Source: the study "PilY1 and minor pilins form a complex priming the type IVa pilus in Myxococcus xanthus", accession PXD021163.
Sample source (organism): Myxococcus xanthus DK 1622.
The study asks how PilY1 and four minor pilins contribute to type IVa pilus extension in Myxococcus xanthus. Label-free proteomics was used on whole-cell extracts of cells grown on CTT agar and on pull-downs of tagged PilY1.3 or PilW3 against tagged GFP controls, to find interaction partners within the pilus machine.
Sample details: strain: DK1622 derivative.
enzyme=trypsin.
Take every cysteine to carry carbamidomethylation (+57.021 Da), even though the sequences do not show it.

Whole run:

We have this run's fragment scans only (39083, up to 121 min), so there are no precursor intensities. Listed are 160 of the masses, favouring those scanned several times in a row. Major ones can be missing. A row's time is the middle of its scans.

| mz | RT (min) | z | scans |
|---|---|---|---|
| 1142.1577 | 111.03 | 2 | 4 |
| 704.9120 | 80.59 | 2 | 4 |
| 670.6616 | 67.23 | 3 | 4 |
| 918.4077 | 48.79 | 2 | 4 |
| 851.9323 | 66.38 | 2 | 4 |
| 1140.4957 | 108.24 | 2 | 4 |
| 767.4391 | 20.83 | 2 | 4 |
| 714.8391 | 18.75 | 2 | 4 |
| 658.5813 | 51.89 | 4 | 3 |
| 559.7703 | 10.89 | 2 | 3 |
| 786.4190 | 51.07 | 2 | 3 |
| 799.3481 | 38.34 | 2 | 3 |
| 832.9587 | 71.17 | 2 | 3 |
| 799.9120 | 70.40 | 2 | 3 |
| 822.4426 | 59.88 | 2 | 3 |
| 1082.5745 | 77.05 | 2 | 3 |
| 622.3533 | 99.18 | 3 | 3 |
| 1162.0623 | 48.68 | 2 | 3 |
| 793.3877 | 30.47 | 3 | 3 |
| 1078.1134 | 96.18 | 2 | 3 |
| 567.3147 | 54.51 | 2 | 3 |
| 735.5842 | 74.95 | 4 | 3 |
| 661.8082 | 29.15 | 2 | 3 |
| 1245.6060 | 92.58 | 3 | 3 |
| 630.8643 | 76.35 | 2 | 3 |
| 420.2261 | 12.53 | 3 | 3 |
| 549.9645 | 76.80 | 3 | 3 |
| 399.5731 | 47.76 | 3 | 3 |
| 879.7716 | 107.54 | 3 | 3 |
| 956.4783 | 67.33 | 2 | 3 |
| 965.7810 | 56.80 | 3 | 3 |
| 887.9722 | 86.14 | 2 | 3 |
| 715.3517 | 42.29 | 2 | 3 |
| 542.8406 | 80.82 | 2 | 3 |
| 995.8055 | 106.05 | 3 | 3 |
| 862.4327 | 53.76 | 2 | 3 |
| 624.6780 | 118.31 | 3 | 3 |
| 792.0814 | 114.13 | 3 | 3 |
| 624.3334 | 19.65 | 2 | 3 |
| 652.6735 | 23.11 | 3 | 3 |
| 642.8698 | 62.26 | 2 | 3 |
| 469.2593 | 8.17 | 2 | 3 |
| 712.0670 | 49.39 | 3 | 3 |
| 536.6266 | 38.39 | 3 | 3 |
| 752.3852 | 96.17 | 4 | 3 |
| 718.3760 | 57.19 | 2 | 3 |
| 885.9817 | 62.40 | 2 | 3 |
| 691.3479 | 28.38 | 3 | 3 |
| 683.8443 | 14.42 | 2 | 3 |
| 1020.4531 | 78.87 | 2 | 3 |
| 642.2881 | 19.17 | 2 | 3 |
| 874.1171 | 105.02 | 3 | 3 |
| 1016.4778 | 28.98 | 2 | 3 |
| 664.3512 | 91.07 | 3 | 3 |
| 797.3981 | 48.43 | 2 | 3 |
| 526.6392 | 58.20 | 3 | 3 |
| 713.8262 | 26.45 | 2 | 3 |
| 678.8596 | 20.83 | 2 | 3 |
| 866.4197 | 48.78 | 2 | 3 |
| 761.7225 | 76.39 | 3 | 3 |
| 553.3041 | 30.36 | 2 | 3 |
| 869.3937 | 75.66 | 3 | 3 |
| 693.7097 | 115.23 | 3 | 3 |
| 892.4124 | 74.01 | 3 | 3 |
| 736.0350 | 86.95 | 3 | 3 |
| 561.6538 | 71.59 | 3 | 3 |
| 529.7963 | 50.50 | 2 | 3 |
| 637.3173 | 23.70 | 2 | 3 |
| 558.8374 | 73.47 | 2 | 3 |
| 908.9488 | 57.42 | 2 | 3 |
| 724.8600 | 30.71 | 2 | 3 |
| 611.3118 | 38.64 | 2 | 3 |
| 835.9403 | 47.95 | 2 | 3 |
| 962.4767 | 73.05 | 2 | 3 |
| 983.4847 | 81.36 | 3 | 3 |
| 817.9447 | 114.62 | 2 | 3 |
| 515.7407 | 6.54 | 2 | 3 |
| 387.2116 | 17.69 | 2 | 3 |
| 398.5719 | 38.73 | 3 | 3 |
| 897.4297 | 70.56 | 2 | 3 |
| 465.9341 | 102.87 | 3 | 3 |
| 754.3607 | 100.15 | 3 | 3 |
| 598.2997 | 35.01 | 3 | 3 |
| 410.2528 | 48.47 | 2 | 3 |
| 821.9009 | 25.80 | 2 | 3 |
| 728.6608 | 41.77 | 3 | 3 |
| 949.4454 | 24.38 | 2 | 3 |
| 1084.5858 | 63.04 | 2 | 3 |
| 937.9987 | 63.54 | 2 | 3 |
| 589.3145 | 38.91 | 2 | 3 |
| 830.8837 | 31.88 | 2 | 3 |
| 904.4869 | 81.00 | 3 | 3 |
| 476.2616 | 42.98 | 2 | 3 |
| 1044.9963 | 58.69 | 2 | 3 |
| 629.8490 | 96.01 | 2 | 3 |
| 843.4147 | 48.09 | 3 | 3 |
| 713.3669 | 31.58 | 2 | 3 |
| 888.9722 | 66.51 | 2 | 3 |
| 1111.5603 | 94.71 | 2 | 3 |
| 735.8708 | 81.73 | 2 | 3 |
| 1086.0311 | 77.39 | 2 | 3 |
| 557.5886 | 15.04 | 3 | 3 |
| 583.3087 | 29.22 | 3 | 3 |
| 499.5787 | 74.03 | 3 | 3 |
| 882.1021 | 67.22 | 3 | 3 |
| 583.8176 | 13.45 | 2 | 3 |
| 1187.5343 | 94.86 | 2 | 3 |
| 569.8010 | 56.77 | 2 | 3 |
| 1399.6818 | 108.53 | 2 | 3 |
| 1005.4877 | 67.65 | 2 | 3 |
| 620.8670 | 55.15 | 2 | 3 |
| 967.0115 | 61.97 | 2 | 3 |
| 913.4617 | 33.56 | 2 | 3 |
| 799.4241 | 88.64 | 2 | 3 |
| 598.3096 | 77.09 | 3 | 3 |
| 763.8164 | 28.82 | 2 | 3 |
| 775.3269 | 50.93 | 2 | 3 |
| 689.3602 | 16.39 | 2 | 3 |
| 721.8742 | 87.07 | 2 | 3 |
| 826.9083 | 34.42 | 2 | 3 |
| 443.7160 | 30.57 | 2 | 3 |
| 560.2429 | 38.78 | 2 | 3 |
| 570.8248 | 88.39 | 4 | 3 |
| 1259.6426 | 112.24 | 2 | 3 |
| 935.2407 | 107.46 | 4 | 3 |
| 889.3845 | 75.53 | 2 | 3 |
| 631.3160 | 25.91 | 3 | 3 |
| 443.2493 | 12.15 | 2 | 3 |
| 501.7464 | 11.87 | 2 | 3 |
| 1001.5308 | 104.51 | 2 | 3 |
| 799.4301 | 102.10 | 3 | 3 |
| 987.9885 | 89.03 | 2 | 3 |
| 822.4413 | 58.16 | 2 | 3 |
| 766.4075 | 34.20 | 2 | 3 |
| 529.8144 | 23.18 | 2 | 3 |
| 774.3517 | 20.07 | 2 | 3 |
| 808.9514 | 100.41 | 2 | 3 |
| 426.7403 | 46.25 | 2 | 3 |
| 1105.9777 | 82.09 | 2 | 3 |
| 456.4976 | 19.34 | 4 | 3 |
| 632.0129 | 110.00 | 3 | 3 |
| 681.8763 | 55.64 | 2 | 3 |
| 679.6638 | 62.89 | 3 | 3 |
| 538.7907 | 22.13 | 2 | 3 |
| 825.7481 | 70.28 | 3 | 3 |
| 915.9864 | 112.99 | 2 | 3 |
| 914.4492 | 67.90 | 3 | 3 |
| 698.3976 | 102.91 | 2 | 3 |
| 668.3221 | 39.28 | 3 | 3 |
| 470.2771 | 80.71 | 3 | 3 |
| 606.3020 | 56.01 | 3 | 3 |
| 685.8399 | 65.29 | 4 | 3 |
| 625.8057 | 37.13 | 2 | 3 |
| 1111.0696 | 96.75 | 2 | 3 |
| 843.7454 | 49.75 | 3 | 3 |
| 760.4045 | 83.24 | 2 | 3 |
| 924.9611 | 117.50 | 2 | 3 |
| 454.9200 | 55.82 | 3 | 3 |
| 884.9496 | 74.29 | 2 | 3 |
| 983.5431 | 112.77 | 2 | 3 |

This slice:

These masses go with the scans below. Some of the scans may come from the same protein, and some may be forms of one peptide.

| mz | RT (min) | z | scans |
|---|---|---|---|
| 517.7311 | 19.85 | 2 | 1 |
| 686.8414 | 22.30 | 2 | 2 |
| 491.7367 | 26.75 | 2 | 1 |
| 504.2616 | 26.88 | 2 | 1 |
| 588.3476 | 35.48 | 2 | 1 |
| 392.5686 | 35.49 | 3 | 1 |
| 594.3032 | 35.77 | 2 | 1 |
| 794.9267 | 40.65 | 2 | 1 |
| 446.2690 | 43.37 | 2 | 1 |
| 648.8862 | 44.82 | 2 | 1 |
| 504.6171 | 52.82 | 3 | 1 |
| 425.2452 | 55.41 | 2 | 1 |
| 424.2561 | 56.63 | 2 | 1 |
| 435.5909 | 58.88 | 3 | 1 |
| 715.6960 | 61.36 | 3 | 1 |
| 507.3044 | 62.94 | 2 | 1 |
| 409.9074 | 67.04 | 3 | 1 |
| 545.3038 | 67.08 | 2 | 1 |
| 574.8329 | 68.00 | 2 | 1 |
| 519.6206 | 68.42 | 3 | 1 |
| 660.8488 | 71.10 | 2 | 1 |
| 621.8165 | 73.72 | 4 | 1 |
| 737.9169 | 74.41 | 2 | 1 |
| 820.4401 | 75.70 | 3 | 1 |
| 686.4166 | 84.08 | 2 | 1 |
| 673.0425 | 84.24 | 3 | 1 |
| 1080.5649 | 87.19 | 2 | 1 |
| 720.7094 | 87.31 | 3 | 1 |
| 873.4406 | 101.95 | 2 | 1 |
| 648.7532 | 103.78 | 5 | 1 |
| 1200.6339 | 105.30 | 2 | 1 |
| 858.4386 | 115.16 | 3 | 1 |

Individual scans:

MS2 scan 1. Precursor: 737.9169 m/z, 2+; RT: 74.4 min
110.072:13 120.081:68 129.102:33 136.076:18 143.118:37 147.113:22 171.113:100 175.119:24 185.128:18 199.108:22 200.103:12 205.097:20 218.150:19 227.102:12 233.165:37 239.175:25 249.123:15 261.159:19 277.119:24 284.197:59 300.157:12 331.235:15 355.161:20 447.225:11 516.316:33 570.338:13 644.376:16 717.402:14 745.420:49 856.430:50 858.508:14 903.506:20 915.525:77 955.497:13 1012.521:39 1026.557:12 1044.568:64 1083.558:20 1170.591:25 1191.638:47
Fragment annotation: 147.113: y1 +K; 218.150: y2 +A; 331.235: y3 +L; 516.316: y5 +GQ; 644.376: y6 +Q; 745.420: y7 +T; 858.508: y8 +L; 915.525: y9 +G; 1044.568: y10 +E; 1191.638: y11 +F; 171.113: b2 +VA; 284.197: b3 +L; 129.102: y1-H2O; 1026.557: y10-H2O; 143.118: a2; 185.128: int. AL; 233.165: int. LF-CO; 249.123: int. FE-CO; 261.159: int. LF; 277.119: int. FE; 300.157: int. EGL; 447.225: int. LFEG; 120.081: imm(F)
Proposed sequence: VALFEGLTQGQLAK, 0.99

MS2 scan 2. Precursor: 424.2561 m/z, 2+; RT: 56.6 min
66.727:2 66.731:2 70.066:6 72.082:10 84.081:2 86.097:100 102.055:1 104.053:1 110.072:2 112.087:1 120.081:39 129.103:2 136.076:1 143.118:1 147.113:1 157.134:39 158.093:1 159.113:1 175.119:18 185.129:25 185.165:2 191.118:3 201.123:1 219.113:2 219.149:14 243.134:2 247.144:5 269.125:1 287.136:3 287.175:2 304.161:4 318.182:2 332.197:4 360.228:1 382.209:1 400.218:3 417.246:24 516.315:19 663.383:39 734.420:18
Fragment annotation: 175.119: y1 +R; 304.161: y2 +E; 417.246: y3 +L; 516.315: y4 +V; 663.383: y5 +F; 734.420: y6 +A; 185.129: b2 +LA; 332.197: b3 +F; 158.093: y1-NH3; 287.136: y2-NH3; 400.218: y3-NH3; 157.134: a2; 191.118: int. AF-CO; 219.113: int. AF; 219.149: int. FV-CO; 243.134: int. LE; 247.144: int. FV; 318.182: int. AFV; 360.228: int. FVL; 72.082: imm(V); 86.097: imm(L/I); 102.055: imm(E); 112.087: imm(R-NH3); 120.081: imm(F)
Proposed sequence: LAFVLER, 0.99

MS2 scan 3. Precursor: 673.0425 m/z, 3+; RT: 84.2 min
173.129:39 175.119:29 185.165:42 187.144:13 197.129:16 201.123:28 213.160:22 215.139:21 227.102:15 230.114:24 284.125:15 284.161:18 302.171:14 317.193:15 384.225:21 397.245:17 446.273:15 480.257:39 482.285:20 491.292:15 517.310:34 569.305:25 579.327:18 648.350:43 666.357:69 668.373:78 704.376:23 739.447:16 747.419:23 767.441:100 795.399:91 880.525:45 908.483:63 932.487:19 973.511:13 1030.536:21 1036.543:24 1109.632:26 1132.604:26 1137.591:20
Fragment annotation: 175.119: y1 +R; 317.193: y3 +AA; 480.257: y4 +Y; 579.327: y5 +V; 666.357: y6 +S; 795.399: y7 +E; 908.483: y8 +L; 1036.543: y9 +Q; 1137.591: y10 +T; 569.305: b5; 668.373: b6 +V; 767.441: b7 +V; 384.225: b7^2; 880.525: b8 +L; 491.292: b9^2 +T; 1109.632: b10 +Q; 648.350: y6-H2O; 482.285: b9-H2O^2; 739.447: a7; 185.165: int. VL-CO; 187.144: int. LT-CO; 197.129: int. LT-H2O; 213.160: int. VL; 215.139: int. LT; 230.114: int. TQ
Proposed sequence: RPTDVVVLTQLESVYAAR, 0.99

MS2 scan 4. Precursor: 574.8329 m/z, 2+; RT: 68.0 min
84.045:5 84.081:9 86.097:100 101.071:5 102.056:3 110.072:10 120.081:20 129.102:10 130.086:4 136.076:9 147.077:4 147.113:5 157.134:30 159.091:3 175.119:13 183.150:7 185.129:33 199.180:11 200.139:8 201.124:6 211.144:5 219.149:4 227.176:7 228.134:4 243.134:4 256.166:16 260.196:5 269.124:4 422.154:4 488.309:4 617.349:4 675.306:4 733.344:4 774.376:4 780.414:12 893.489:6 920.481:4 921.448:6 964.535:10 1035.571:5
Fragment annotation: 147.113: y1 +K; 260.196: y2 +L; 488.309: y4 +EV; 617.349: y5 +E; 780.414: y6 +Y; 893.489: y7 +L; 964.535: y8 +A; 1035.571: y9 +A; 185.129: b2 +LA; 256.166: b3 +A; 129.102: y1-H2O; 130.086: y1-NH3; 157.134: a2; 422.154: int. YEE; 84.045: imm(E-H2O); 84.081: imm(K-NH3); 86.097: imm(L/I); 102.056: imm(E); 136.076: imm(Y)
Proposed sequence: LAALYEEVLK, 0.99

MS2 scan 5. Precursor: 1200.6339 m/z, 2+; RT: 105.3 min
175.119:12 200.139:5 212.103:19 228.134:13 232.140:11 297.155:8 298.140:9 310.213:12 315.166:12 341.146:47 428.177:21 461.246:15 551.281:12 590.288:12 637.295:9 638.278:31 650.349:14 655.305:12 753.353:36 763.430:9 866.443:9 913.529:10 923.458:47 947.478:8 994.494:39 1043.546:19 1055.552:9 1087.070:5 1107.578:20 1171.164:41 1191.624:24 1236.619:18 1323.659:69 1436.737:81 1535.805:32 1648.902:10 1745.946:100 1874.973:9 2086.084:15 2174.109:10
Fragment annotation: 175.119: y1 +R; 232.140: y2 +G; 461.246: y4 +TQ; 590.288: y5 +E; 753.353: y6 +Y; 866.443: y7 +I; 923.458: y8 +G; 994.494: y9 +A; 1107.578: y10 +L; 1236.619: y11 +E; 1323.659: y12 +S; 1436.737: y13 +L; 1535.805: y14 +V; 1648.902: y15 +L; 1745.946: y16 +P; 1874.973: y17 +E; 2086.084: y19 +PN; 1043.546: y19^2; 1087.070: y20^2 +S; 228.134: b2 +QV; 315.166: b3 +S; 655.305: b6 +PNE; 297.155: b3-H2O; 298.140: b3-NH3; 637.295: b6-H2O; 638.278: b6-NH3; 947.478: b9-NH3; 200.139: a2; 1191.624: parent-H2O^2; 212.103: int. PN; 310.213: int. PLV; 341.146: int. PNE; 428.177: int. SPNE; 551.281: int. PNEPL; 650.349: int. PNEPLV
Proposed sequence: QVSPNEPLVLSELAGIYETQGR, 0.90

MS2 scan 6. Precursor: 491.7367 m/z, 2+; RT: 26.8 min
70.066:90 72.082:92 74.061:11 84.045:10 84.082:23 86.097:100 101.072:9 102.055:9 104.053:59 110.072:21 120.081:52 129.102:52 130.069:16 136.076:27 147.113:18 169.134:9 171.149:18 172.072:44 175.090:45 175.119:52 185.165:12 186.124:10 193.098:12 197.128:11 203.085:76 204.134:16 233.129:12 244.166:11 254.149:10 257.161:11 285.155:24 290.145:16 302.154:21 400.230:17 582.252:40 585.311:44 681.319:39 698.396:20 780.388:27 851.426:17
Fragment annotation: 175.119: y1 +R; 290.145: y2 +D; 582.252: y4 +YE; 681.319: y5 +V; 780.388: y6 +V; 851.426: y7 +A; 203.085: b2 +MA; 302.154: b3 +V; 175.090: a2; 72.082: imm(V); 84.045: imm(E-H2O); 102.055: imm(E); 104.053: imm(M); 136.076: imm(Y)
Proposed sequence: MAVVYEDR, 0.99

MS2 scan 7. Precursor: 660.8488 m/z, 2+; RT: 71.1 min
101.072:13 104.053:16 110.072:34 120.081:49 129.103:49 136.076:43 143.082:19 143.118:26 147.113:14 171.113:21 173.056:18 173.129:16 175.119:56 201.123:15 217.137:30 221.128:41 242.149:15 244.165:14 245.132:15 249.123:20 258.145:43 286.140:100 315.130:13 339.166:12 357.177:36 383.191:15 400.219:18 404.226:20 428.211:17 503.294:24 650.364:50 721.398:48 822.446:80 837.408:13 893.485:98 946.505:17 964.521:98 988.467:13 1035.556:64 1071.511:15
Fragment annotation: 175.119: y1 +R; 404.226: y4 +SAA; 503.294: y5 +V; 650.364: y6 +F; 721.398: y7 +A; 822.446: y8 +T; 893.485: y9 +A; 964.521: y10 +A; 1035.556: y11 +A; 173.056: b2 +DG; 286.140: b3 +L; 357.177: b4 +A; 428.211: b5 +A; 946.505: y10-H2O; 339.166: b4-H2O; 258.145: a3; 400.219: a5; 143.082: int. AA; 143.118: int. GL-CO; 171.113: int. GL; 242.149: int. GLA; 120.081: imm(F)
Proposed sequence: DGLAAATAFVSAAR, 0.99

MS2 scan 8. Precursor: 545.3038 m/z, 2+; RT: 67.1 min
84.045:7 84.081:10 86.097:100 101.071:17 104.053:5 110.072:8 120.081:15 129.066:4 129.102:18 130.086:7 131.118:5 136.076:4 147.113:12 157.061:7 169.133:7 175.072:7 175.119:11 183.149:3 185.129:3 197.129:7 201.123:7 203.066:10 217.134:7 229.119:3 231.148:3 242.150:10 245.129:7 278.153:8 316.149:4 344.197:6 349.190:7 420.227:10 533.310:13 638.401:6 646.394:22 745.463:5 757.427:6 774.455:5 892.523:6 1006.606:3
Fragment annotation: 147.113: y1 +K; 278.153: y2 +M; 349.190: y3 +A; 420.227: y4 +A; 533.310: y5 +L; 646.394: y6 +L; 774.455: y7 +Q; 203.066: b2 +SD; 316.149: b3 +L; 129.102: y1-H2O; 130.086: y1-NH3; 757.427: y7-NH3; 175.072: a2; 185.129: int. LA; 201.123: int. DL-CO; 229.119: int. DL; 242.150: int. LQ; 84.045: imm(Q-NH3); 84.081: imm(K-NH3); 86.097: imm(L/I); 101.071: imm(Q); 104.053: imm(M)
Proposed sequence: SDLQLLAAMK, 0.99

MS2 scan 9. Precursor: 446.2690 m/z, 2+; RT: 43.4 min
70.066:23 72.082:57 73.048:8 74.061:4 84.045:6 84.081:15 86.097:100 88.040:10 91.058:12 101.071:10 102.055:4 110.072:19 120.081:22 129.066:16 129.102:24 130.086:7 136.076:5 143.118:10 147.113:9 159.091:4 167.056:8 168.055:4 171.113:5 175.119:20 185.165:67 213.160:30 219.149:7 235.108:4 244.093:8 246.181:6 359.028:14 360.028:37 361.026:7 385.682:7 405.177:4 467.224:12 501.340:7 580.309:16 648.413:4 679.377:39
Fragment annotation: 175.119: y1 +R; 467.224: y3 +YE; 580.309: y4 +L; 679.377: y5 +V; 213.160: b2 +LV; 185.165: a2; 72.082: imm(V); 84.045: imm(E-H2O); 86.097: imm(L/I); 102.055: imm(E); 136.076: imm(Y)
Proposed sequence: LVVLYER, 0.98

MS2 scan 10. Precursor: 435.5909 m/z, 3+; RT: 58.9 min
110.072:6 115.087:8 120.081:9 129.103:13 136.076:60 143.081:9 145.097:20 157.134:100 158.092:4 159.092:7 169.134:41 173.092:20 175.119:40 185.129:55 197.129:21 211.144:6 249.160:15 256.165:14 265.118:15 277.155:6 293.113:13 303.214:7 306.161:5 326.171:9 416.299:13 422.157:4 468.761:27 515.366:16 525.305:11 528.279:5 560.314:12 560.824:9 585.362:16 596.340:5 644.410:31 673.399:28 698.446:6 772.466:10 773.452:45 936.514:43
Compared with scan 4, the neutral mass is about 156.10 Da heavier. Shared peaks include that scan's b2 and b3. Moved by the same mass: scan 4's y1 to 303.214 (y2 here), y2 to 416.299 (y3 here), y4 to 644.410 (y5 here), y5 to 773.452 (y6 here), y6 to 936.514 (y7 here).
Fragment annotation: 175.119: y1 +R; 303.214: y2 +K; 416.299: y3 +L; 515.366: y4 +V; 644.410: y5 +E; 773.452: y6 +E; 936.514: y7 +Y; 468.761: y7^2; 525.305: y8^2 +L; 560.824: y9^2 +A; 596.340: y10^2 +A; 185.129: b2 +LA; 256.165: b3 +A; 158.092: y1-NH3; 157.134: a2; 115.087: int. AA-CO; 143.081: int. AA; 249.160: int. LY-CO; 265.118: int. YE-CO; 277.155: int. LY; 293.113: int. YE; 422.157: int. YEE; 136.076: imm(Y)
Proposed sequence: LAALYEEVLKR, 0.99

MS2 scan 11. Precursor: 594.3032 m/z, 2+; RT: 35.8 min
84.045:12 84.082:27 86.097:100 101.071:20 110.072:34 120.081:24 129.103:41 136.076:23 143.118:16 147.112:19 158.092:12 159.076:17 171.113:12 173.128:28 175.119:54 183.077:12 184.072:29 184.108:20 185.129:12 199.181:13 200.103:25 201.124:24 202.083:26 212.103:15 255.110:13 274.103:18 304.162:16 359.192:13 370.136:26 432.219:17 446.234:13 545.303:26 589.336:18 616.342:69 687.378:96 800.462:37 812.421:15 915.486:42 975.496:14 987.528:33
Fragment annotation: 175.119: y1 +R; 304.162: y2 +E; 432.219: y3 +Q; 545.303: y4 +L; 616.342: y5 +A; 687.378: y6 +A; 800.462: y7 +L; 915.486: y8 +D; 202.083: b3 +GGS; 158.092: y1-NH3; 184.072: b3-H2O; 255.110: b4-H2O; 370.136: b5-H2O; 159.076: int. SA; 185.129: int. LA; 274.103: int. SAD; 84.045: imm(E-H2O); 86.097: imm(L/I); 101.071: imm(Q)
Proposed sequence: GGSADLAALQER, 0.99

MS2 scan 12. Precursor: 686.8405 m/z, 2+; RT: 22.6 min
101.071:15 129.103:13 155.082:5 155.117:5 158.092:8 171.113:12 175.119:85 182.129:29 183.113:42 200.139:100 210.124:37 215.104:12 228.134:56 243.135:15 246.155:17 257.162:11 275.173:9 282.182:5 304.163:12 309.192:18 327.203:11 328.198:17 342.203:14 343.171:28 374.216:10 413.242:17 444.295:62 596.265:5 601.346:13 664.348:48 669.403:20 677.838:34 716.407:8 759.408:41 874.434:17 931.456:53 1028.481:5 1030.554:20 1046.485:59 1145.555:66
Fragment annotation: 175.119: y1 +R; 246.155: y2 +A; 374.216: y3 +Q; 601.346: y5 +NL; 759.408: y7 +GT; 874.434: y8 +D; 931.456: y9 +G; 1046.485: y10 +D; 1145.555: y11 +V; 228.134: b2 +QV; 327.203: b3 +V; 158.092: y1-NH3; 1028.481: y10-H2O; 210.124: b2-H2O; 309.192: b3-H2O; 596.265: b6-H2O; 101.071: a1; 200.139: a2; 677.838: parent-H2O^2; 215.104: int. VD
Proposed sequence: QVVDGDGTNLQAR, 0.90

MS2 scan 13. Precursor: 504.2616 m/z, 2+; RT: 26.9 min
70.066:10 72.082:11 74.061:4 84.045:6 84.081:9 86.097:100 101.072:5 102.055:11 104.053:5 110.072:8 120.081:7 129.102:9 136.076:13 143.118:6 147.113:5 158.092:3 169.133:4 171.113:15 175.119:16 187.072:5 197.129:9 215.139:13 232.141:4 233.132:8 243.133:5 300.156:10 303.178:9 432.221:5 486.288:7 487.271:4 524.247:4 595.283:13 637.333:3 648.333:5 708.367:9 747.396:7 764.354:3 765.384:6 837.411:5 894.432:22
Fragment annotation: 175.119: y1 +R; 303.178: y2 +Q; 432.221: y3 +E; 595.283: y4 +Y; 708.367: y5 +L; 837.411: y6 +E; 894.432: y7 +G; 171.113: b2 +IG; 300.156: b3 +E; 158.092: y1-NH3; 143.118: a2; 187.072: int. GE; 215.139: int. EL-CO; 243.133: int. EL; 84.045: imm(E-H2O); 86.097: imm(L/I); 101.072: imm(Q); 102.055: imm(E); 136.076: imm(Y)
Proposed sequence: IGELYEQR, 0.99

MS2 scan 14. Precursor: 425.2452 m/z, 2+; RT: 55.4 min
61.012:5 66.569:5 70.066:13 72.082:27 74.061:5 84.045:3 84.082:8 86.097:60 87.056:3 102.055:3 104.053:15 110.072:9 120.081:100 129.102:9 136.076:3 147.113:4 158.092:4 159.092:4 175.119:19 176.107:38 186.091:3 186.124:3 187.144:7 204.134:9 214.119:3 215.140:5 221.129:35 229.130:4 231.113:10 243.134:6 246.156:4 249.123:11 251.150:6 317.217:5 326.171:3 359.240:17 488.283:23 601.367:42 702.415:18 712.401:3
Fragment annotation: 175.119: y1 +R; 246.156: y2 +A; 359.240: y3 +L; 488.283: y4 +E; 601.367: y5 +L; 702.415: y6 +T; 249.123: b2 +FT; 158.092: y1-NH3; 229.130: y2-NH3; 231.113: b2-H2O; 221.129: a2; 187.144: int. TL-CO; 215.140: int. TL; 243.134: int. LE; 74.061: imm(T); 84.045: imm(E-H2O); 86.097: imm(L/I); 102.055: imm(E); 120.081: imm(F)
Proposed sequence: FTLELAR, 0.99

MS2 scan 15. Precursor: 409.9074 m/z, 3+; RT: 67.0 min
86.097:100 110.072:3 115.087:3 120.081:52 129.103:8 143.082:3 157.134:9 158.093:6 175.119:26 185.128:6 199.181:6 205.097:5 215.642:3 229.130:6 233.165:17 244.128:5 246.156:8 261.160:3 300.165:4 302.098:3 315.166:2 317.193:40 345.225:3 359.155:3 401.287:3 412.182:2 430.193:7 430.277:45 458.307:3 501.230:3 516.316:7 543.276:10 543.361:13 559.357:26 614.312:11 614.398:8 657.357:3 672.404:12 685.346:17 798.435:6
Fragment annotation: 175.119: y1 +R; 246.156: y2 +A; 317.193: y3 +A; 430.277: y4 +L; 215.642: y4^2; 543.361: y5 +L; 614.398: y6 +A; 244.128: b2 +KD; 359.155: b3 +D; 430.193: b4 +A; 543.276: b5 +L; 614.312: b6 +A; 685.346: b7 +A; 798.435: b8 +L; 158.093: y1-NH3; 229.130: y2-NH3; 300.165: y3-NH3; 412.182: b4-H2O; 657.357: a7; 115.087: int. AA-CO; 143.082: int. AA; 157.134: int. AL-CO; 185.128: int. AL; 302.098: int. DDA; 86.097: imm(L/I)
Proposed sequence: KDDALAALLAAR, 0.99

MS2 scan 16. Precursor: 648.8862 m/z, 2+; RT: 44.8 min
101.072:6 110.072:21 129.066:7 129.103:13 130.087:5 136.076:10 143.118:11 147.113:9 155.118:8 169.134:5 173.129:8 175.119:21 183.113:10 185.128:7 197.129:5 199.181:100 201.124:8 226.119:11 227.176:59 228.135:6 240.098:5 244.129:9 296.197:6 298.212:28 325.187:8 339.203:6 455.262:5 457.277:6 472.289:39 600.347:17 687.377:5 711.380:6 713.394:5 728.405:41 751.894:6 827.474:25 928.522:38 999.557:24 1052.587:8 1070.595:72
Fragment annotation: 175.119: y1 +R; 472.289: y4 +PSL; 600.347: y5 +Q; 728.405: y6 +Q; 827.474: y7 +V; 928.522: y8 +T; 999.557: y9 +A; 1070.595: y10 +A; 227.176: b2 +LI; 298.212: b3 +A; 455.262: y4-NH3; 711.380: y6-NH3; 1052.587: y10-H2O; 199.181: a2; 173.129: int. TV-CO; 183.113: int. TV-H2O; 185.128: int. IA; 201.124: int. TV; 226.119: int. QP; 228.135: int. VQ; 244.129: int. AAT; 101.072: imm(Q)
Proposed sequence: LIAATVQQPSLR, 0.99

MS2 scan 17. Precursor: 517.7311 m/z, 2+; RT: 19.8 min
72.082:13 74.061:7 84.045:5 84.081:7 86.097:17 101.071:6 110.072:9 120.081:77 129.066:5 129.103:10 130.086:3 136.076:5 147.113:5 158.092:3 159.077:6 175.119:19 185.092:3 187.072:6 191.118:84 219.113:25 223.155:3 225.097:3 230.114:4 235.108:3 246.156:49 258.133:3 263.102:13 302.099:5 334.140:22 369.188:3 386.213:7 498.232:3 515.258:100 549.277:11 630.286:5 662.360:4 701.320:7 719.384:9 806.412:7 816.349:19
Fragment annotation: 175.119: y1 +R; 246.156: y2 +A; 515.258: y5 +PGD; 258.133: y5^2; 630.286: y6 +D; 701.320: y7 +A; 816.349: y8 +D; 219.113: b2 +AF; 334.140: b3 +D; 158.092: y1-NH3; 498.232: y5-NH3; 191.118: a2; 159.077: int. DA-CO; 187.072: int. DA; 235.108: int. FD-CO; 263.102: int. FD; 302.099: int. DAD; 120.081: imm(F)
Proposed sequence: AFDADPGDAR, 0.99
Likely also present: GATSGIYPNR [z=2] - 129.066: b2; 230.114: b3; 386.213: y3; 549.277: y4; 662.360: y5; 719.384: y6; 806.412: y7

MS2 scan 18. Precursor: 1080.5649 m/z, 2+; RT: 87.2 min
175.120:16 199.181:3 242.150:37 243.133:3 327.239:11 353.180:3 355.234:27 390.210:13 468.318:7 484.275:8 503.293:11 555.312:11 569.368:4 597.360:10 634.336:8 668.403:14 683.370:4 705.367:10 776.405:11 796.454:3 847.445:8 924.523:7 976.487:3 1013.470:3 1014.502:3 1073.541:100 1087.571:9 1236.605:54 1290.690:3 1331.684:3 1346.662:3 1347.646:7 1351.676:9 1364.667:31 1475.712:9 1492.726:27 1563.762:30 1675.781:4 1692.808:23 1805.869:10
Fragment annotation: 175.120: y1 +R; 390.210: y3 +SQ; 503.293: y4 +L; 634.336: y5 +M; 705.367: y6 +A; 776.405: y7 +A; 847.445: y8 +A; 976.487: y9 +E; 1073.541: y10 +P; 1236.605: y11 +Y; 1364.667: y12 +Q; 1492.726: y13 +Q; 1563.762: y14 +A; 1692.808: y15 +E; 1805.869: y16 +L; 242.150: b3 +GAL; 355.234: b4 +L; 468.318: b5 +L; 597.360: b6 +E; 668.403: b7 +A; 796.454: b8 +Q; 924.523: b9 +Q; 1087.571: b10 +Y; 1346.662: y12-H2O; 1347.646: y12-NH3; 1475.712: y13-NH3; 1675.781: y15-NH3; 327.239: a4; 569.368: a6; 243.133: int. LE
Proposed sequence: GALLLEAQQYPEAAAMLSQR, 0.99

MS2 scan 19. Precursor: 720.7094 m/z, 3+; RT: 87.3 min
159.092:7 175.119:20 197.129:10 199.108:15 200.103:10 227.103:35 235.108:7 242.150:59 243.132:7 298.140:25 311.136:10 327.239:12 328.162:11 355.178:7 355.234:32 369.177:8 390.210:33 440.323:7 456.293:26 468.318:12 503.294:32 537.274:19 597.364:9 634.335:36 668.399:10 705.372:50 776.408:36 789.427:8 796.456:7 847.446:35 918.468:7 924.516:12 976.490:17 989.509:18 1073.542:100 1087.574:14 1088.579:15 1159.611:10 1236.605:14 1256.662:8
Same neutral mass as scan 18, at another charge and at about the same time. Shared peaks include scan 18's y4, y5, y6, y7, y8, y9, y10 and y11.
Fragment annotation: 175.119: y1 +R; 390.210: y3 +SQ; 503.294: y4 +L; 634.335: y5 +M; 705.372: y6 +A; 776.408: y7 +A; 847.446: y8 +A; 976.490: y9 +E; 1073.542: y10 +P; 537.274: y10^2; 1236.605: y11 +Y; 242.150: b3 +GAL; 355.234: b4 +L; 468.318: b5 +L; 597.364: b6 +E; 668.399: b7 +A; 796.456: b8 +Q; 924.516: b9 +Q; 1087.574: b10 +Y; 327.239: a4; 440.323: a5; 199.108: int. PE-CO; 200.103: int. AQ; 227.103: int. PE; 243.132: int. LE; 298.140: int. PEA; 328.162: int. AQQ; 369.177: int. PEAA; 1088.579: b10 iso1
Proposed sequence: GALLLEAQQYPEAAAMLSQR, 0.99

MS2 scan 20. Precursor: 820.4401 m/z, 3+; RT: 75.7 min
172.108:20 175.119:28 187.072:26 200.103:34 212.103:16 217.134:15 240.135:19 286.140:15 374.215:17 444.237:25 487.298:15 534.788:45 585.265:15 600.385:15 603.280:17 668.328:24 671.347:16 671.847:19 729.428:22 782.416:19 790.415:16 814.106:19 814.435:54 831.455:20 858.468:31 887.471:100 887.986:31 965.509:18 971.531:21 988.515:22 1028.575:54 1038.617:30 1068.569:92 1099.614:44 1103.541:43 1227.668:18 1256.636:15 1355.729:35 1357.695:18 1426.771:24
Fragment annotation: 175.119: y1 +R; 374.215: y3 +AQ; 487.298: y4 +L; 600.385: y5 +L; 729.428: y6 +E; 858.468: y7 +E; 1028.575: y9 +GL; 1099.614: y10 +A; 1227.668: y11 +Q; 1355.729: y13 +GA; 1426.771: y14 +A; 200.103: b2 +QA; 668.328: b6-NH3; 671.347: b13-H2O^2; 671.847: b13-NH3^2; 172.108: a2; 814.106: parent-H2O^3; 814.435: parent-NH3^3
Proposed sequence: QALEKDPLHAGAQAGLEELLAQR picked at isotope +1, 0.99

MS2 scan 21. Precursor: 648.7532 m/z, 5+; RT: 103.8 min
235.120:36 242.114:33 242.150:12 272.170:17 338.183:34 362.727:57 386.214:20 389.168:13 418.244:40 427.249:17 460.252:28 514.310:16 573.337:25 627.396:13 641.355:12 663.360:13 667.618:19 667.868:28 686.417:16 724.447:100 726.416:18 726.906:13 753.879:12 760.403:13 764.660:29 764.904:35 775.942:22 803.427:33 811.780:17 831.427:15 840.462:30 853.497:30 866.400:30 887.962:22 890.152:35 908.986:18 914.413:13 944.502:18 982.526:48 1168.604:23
Fragment annotation: 272.170: y2 +PR; 386.214: y3 +N; 514.310: y4 +K; 627.396: y5 +L; 724.447: y6 +P; 362.727: y6^2; 242.150: y6^3; 853.497: y7 +E; 427.249: y7^2; 982.526: y8 +E; 1168.604: y9 +W; 641.355: y10^2 +L; 726.416: y12^2 +GL; 775.942: y13^2 +V; 840.462: y14^2 +E; 908.986: y15^2 +H; 811.780: y21^3; 418.244: y7-H2O^2; 235.120: int. PH; 389.168: int. STAE
Proposed sequence: ALSTAEPHTAALLFHEVGLLWEEPLKNPR, 0.99

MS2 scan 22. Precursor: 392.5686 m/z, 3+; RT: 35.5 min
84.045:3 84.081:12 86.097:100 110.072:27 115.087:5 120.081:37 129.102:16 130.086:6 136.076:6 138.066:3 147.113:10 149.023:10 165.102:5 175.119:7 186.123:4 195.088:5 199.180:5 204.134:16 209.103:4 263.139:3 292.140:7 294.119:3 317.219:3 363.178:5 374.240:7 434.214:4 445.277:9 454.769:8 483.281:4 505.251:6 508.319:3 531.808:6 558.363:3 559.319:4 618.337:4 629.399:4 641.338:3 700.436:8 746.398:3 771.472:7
Fragment annotation: 147.113: y1 +K; 204.134: y2 +G; 317.219: y3 +L; 374.240: y4 +G; 445.277: y5 +A; 558.363: y6 +L; 629.399: y7 +A; 700.436: y8 +A; 771.472: y9 +A; 454.769: y10^2 +H; 483.281: y11^2 +G; 531.808: y12^2 +P; 618.337: b7; 129.102: y1-H2O; 130.086: y1-NH3; 186.123: y2-H2O; 195.088: int. GH; 209.103: int. HA; 292.140: int. PGH; 363.178: int. PGHA; 434.214: int. PGHAA; 505.251: int. PGHAAA; 84.081: imm(K-NH3); 86.097: imm(L/I); 110.072: imm(H)
Proposed sequence: IPGHAAALAGLGK, 0.99

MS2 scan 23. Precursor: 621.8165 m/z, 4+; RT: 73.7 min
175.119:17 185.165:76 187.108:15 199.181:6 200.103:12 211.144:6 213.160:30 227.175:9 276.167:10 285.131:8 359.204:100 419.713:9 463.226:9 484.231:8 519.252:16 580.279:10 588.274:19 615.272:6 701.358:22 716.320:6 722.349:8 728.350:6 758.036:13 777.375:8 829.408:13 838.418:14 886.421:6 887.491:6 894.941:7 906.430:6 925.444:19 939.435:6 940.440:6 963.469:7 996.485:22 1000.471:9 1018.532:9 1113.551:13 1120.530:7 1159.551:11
Fragment annotation: 175.119: y1 +R; 359.204: y3 +PS; 588.274: y5 +ND; 701.358: y6 +L; 838.418: y7 +H; 419.713: y7^2; 925.444: y8 +S; 463.226: y8^2; 996.485: y9 +A; 1159.551: y10 +Y; 580.279: y10^2; 722.349: y13^2 +GNL; 894.941: y16^2 +MTL; 963.469: y17^2 +H; 758.036: y20^3 +AQF; 213.160: b2 +VL; 886.421: y16-NH3^2; 185.165: a2; 200.103: int. AQ; 484.231: int. AQFH
Proposed sequence: VLAQFHMTLGNLYASHLNDPSR, 0.99

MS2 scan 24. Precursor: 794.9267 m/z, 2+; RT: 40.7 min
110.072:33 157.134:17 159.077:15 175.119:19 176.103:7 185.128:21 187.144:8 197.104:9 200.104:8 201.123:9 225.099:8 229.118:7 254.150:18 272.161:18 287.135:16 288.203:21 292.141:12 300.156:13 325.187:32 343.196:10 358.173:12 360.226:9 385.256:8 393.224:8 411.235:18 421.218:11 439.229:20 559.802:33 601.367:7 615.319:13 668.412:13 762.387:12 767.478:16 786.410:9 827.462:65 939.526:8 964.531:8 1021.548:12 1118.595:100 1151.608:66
Fragment annotation: 175.119: y1 +R; 288.203: y2 +L; 601.367: y5 +ALE; 827.462: y7 +PE; 1021.548: y9 +GH; 1118.595: y10 +P; 559.802: y10^2; 185.128: b2 +AL; 272.161: b3 +S; 343.196: b4 +A; 762.387: b8; 615.319: y11-NH3^2; 254.150: b3-H2O; 325.187: b4-H2O; 421.218: b9-H2O^2; 157.134: a2; 786.410: parent-NH3^2; 159.077: int. SA; 200.104: int. AQ; 201.123: int. LS; 287.135: int. SAQ; 292.141: int. PGH; 110.072: imm(H)
Proposed sequence: ALSAQPGHPEALELR, 0.99

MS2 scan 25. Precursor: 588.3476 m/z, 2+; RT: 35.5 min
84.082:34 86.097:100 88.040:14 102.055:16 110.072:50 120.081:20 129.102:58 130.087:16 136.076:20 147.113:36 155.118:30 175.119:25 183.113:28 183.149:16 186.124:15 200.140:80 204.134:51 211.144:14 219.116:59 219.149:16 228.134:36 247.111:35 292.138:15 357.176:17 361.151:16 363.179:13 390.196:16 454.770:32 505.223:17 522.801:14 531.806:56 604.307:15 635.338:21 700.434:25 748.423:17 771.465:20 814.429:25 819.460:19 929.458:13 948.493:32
Same neutral mass as scan 22, at another charge and at about the same time. The peaks in common include that scan's y1, y2, y8, y9, y10^2 and y12^2.
Fragment annotation: 147.113: y1 +K; 204.134: y2 +G; 700.434: y8; 771.465: y9 +A; 454.770: y10^2 +H; 531.806: y12^2 +PG; 211.144: b2 +IP; 129.102: y1-H2O; 130.087: y1-NH3; 186.124: y2-H2O; 183.149: a2; 228.134: int. GLG; 292.138: int. PGH; 363.179: int. PGHA; 84.082: imm(K-NH3); 86.097: imm(L/I); 110.072: imm(H)
Proposed sequence: IPGHAAALAGLGK, 0.99

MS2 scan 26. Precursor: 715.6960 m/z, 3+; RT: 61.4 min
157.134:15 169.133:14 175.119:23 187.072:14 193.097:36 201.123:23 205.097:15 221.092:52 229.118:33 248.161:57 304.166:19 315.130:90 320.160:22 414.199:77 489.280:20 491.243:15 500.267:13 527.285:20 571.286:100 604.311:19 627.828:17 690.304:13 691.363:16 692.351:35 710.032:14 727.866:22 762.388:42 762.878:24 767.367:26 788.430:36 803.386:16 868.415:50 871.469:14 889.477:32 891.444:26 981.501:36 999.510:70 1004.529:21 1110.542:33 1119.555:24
Fragment annotation: 248.161: y2 +TK; 491.243: y5 +AGD; 691.363: y7 +SL; 891.444: y9 +EA; 1004.529: y10 +L; 1119.555: y11 +D; 999.510: y18^2; 788.430: b6; 889.477: b7 +T; 571.286: b9^2 +HD; 627.828: b10^2 +L; 692.351: b11^2 +E; 727.866: b12^2 +A; 871.469: b7-H2O; 201.123: int. SL; 229.118: int. DL
Proposed sequence: FRELLETHDLEASLAGDTK, 0.99

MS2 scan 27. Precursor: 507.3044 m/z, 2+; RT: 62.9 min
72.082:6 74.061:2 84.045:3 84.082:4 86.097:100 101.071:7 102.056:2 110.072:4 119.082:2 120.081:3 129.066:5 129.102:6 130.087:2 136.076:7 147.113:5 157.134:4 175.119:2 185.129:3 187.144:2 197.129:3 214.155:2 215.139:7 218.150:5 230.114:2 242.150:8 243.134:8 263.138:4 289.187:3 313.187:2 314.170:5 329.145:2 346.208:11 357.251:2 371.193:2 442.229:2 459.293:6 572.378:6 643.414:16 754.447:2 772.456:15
Fragment annotation: 147.113: y1 +K; 218.150: y2 +A; 289.187: y3 +A; 346.208: y4 +G; 459.293: y5 +I; 572.378: y6 +L; 643.414: y7 +A; 772.456: y8 +E; 129.066: b2 +GA; 242.150: b3 +I; 371.193: b4 +E; 442.229: b5 +A; 129.102: y1-H2O; 130.087: y1-NH3; 754.447: y8-H2O; 101.071: a2; 214.155: a3; 157.134: int. AI-CO; 185.129: int. AI; 215.139: int. IE-CO; 243.134: int. IE; 313.187: int. IGAA; 314.170: int. AIE; 84.045: imm(E-H2O); 84.082: imm(K-NH3); 86.097: imm(L/I); 102.056: imm(E)
Proposed sequence: GAIEALIGAAK, 0.99

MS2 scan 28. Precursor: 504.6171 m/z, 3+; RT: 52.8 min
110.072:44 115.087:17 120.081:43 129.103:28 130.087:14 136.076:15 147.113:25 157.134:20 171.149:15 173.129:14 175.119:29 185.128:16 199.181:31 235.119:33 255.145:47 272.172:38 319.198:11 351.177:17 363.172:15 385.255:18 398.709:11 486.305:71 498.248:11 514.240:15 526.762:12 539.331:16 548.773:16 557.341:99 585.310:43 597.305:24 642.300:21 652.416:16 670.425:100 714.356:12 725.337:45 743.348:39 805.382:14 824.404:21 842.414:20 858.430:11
Fragment annotation: 175.119: y1 +R; 272.172: y2 +P; 385.255: y3 +L; 486.305: y4 +T; 557.341: y5 +A; 670.425: y6 +L; 351.177: b4; 514.240: b5 +Y; 642.300: b6 +Q; 743.348: b7 +T; 842.414: b8 +V; 255.145: y2-NH3; 539.331: y5-H2O; 652.416: y6-H2O; 725.337: b7-H2O; 363.172: b7-H2O^2; 824.404: b8-H2O; 115.087: a2; 157.134: int. LA-CO; 185.128: int. LA; 110.072: imm(H); 136.076: imm(Y)
Proposed sequence: AAAHYQTVLATLPR, 0.99

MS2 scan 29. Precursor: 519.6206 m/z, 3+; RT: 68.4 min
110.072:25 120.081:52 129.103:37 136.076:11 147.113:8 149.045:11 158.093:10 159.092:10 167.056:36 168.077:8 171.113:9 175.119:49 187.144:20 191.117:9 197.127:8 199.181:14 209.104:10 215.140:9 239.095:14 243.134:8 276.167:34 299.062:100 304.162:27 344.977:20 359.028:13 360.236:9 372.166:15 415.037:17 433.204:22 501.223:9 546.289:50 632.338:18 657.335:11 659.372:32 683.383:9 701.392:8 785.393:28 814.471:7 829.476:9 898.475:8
Fragment annotation: 175.119: y1 +R; 304.162: y2 +E; 433.204: y3 +E; 546.289: y4 +L; 659.372: y5 +L; 829.476: y7 +GL; 209.104: b2 +AH; 372.166: b3 +Y; 657.335: b6 +LTA; 785.393: b8 +AG; 898.475: b9 +L; 158.093: y1-NH3; 110.072: imm(H); 136.076: imm(Y)
Proposed sequence: AHYLTAAGLLLEER, 0.99

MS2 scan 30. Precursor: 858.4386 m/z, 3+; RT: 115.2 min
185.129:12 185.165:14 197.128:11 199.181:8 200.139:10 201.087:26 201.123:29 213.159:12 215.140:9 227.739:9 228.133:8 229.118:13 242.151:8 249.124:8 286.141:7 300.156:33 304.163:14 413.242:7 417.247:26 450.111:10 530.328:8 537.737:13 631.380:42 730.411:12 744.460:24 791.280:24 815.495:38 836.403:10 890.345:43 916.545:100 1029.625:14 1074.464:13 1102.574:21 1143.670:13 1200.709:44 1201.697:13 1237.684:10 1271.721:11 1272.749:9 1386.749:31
Fragment annotation: 304.163: y2 +ER; 417.247: y3 +L; 530.328: y4 +L; 631.380: y5 +T; 744.460: y6 +L; 815.495: y7 +A; 916.545: y8 +T; 1029.625: y9 +L; 1143.670: y10 +N; 1200.709: y11 +G; 1271.721: y12 +A; 1386.749: y13 +D; 791.280: b7; 890.345: b8 +V; 1074.464: b10 +LA; 185.129: int. LA; 185.165: int. VL-CO; 197.128: int. LT-H2O; 200.139: int. NL-CO; 201.087: int. EA; 201.123: int. LD-CO; 213.159: int. VL; 215.140: int. LT; 228.133: int. NL; 229.118: int. LD; 300.156: int. EAV; 413.242: int. EAVL; 450.111: int. CCE
Proposed sequence: AAQCCEAVLALDAGNLTALTLLER, 0.99

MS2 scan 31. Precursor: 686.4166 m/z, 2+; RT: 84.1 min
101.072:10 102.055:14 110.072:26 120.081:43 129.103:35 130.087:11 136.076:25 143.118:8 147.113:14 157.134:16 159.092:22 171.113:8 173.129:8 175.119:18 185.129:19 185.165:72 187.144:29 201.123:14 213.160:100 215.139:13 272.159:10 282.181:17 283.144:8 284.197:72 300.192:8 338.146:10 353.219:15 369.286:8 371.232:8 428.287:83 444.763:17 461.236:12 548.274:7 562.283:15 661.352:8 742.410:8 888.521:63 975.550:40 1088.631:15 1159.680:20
Fragment annotation: 147.113: y1 +K; 428.287: y4 +PAL; 888.521: y8; 444.763: y8^2; 975.550: y9 +S; 1088.631: y10 +L; 1159.680: y11 +A; 213.160: b2 +VL; 284.197: b3 +A; 129.103: y1-H2O; 130.087: y1-NH3; 185.165: a2; 157.134: int. LA-CO; 173.129: int. LS-CO; 185.129: int. LA; 201.123: int. LS; 272.159: int. ALS; 282.181: int. LPA; 136.076: imm(Y)
Proposed sequence: VLALSPSYLPALK, 0.99

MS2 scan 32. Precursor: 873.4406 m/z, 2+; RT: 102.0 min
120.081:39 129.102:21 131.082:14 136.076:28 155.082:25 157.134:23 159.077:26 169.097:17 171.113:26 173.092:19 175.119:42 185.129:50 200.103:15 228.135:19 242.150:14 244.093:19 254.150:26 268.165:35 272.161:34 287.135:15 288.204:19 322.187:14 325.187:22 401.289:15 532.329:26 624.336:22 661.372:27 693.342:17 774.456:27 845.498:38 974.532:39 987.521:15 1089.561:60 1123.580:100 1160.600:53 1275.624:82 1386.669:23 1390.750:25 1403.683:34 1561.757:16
Fragment annotation: 175.119: y1 +R; 288.204: y2 +L; 401.289: y3 +L; 532.329: y4 +M; 661.372: y5 +E; 774.456: y6 +L; 845.498: y7 +A; 974.532: y8 +E; 1089.561: y9 +D; 1160.600: y10 +A; 1275.624: y11 +D; 1403.683: y12 +Q; 1561.757: y14 +SA; 185.129: b2 +LA; 272.161: b3 +S; 1386.669: y12-NH3; 693.342: y12-H2O^2; 254.150: b3-H2O; 325.187: b4-H2O; 157.134: a2; 131.082: int. AS-CO; 159.077: int. AS; 200.103: int. AQ; 244.093: int. QD; 287.135: int. SAQ
Proposed sequence: LASAQDADEALEMLLR, 0.99

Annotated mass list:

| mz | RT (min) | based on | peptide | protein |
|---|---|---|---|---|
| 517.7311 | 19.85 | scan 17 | AFDADPGDAR | Tetratricopeptide repeat protein (Q1D6T8) |
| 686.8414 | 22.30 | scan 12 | QVVDGDGTNLQAR | Tetratricopeptide repeat protein (Q1D6T8) |
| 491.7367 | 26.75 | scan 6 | MAVVYEDR | Tetratricopeptide repeat protein (Q1D6T8) |
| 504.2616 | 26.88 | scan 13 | IGELYEQR | Tetratricopeptide repeat protein (Q1D6T8) |
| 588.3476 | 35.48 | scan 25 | IPGHAAALAGLGK | Tetratricopeptide repeat protein (Q1D6T8) |
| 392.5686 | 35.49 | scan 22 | IPGHAAALAGLGK | Tetratricopeptide repeat protein (Q1D6T8) |
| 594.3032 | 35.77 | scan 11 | GGSADLAALQER | Tetratricopeptide repeat protein (Q1D6T8) |
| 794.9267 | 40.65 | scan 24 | ALSAQPGHPEALELR | Tetratricopeptide repeat protein (Q1D6T8) |
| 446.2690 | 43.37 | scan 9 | LVVLYER | Tetratricopeptide repeat protein (Q1D6T8) |
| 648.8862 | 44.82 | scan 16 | LIAATVQQPSLR | Tetratricopeptide repeat protein (Q1D6T8) |
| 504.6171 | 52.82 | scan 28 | AAAHYQTVLATLPR | Tetratricopeptide repeat protein (Q1D6T8) |
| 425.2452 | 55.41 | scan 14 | FTLELAR | Tetratricopeptide repeat protein (Q1D6T8) |
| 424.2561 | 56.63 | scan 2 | LAFVLER | Tetratricopeptide repeat protein (Q1D6T8) |
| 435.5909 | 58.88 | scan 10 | LAALYEEVLKR | Tetratricopeptide repeat protein (Q1D6T8) |
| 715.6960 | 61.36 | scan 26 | FRELLETHDLEASLAGDTK | Tetratricopeptide repeat protein (Q1D6T8) |
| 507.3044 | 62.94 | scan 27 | GAIEALIGAAK | Tetratricopeptide repeat protein (Q1D6T8) |
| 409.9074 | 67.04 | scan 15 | KDDALAALLAAR | Tetratricopeptide repeat protein (Q1D6T8) |
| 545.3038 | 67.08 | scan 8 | SDLQLLAAMK | Tetratricopeptide repeat protein (Q1D6T8) |
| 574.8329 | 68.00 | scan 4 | LAALYEEVLK | Tetratricopeptide repeat protein (Q1D6T8) |
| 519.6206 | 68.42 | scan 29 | AHYLTAAGLLLEER | Tetratricopeptide repeat protein (Q1D6T8) |
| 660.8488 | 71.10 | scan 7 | DGLAAATAFVSAAR | Tetratricopeptide repeat protein (Q1D6T8) |
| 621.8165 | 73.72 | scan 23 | VLAQFHMTLGNLYASHLNDPSR | Tetratricopeptide repeat protein (Q1D6T8) |
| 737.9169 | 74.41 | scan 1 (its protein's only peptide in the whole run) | VALFEGLTQGQLAK | Cyclic nucleotide-binding domain protein (Q1DAY2) (rests on one peptide) |
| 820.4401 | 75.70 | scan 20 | QALEKDPLHAGAQAGLEELLAQR picked at isotope +1 | Tetratricopeptide repeat protein (Q1D6T8) |
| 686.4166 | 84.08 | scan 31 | VLALSPSYLPALK | Tetratricopeptide repeat protein (Q1D6T8) |
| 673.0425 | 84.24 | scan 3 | RPTDVVVLTQLESVYAAR | Tetratricopeptide repeat protein (Q1D6T8) |
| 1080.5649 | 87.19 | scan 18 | GALLLEAQQYPEAAAMLSQR | Tetratricopeptide repeat protein (Q1D6T8) |
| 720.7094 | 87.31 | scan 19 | GALLLEAQQYPEAAAMLSQR | Tetratricopeptide repeat protein (Q1D6T8) |
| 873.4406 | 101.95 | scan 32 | LASAQDADEALEMLLR | Tetratricopeptide repeat protein (Q1D6T8) |
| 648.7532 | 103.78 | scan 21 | ALSTAEPHTAALLFHEVGLLWEEPLKNPR | Tetratricopeptide repeat protein (Q1D6T8) |
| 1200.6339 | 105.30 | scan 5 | QVSPNEPLVLSELAGIYETQGR | Tetratricopeptide repeat protein (Q1D6T8) |
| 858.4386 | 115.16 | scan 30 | AAQCCEAVLALDAGNLTALTLLER | Tetratricopeptide repeat protein (Q1D6T8) |

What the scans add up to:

- Scans 2, 3, 4, 5, 6, 7, 8, 9, 10, 11, 12, 13, 14, 15, 16, 17, 18, 19, 20, 21, 22, 23, 24, 25, 26, 27, 28, 29, 30, 31 and 32: 29 peptides of Tetratricopeptide repeat protein (MXAN_3438, Q1D6T8). These scans cover residues 67-95, 180-197, 209-234, 254-263, 307-340, 368-378, 393-405, 512-519, 557-575, 605-617, 656-663, 814-837, 889-905, 924-939, 1004-1014, 1032-1066, 1076-1089, 1108-1142, 1151-1186, 1227-1233, 1266-1272 and 1325-1337 of its 1692 residues.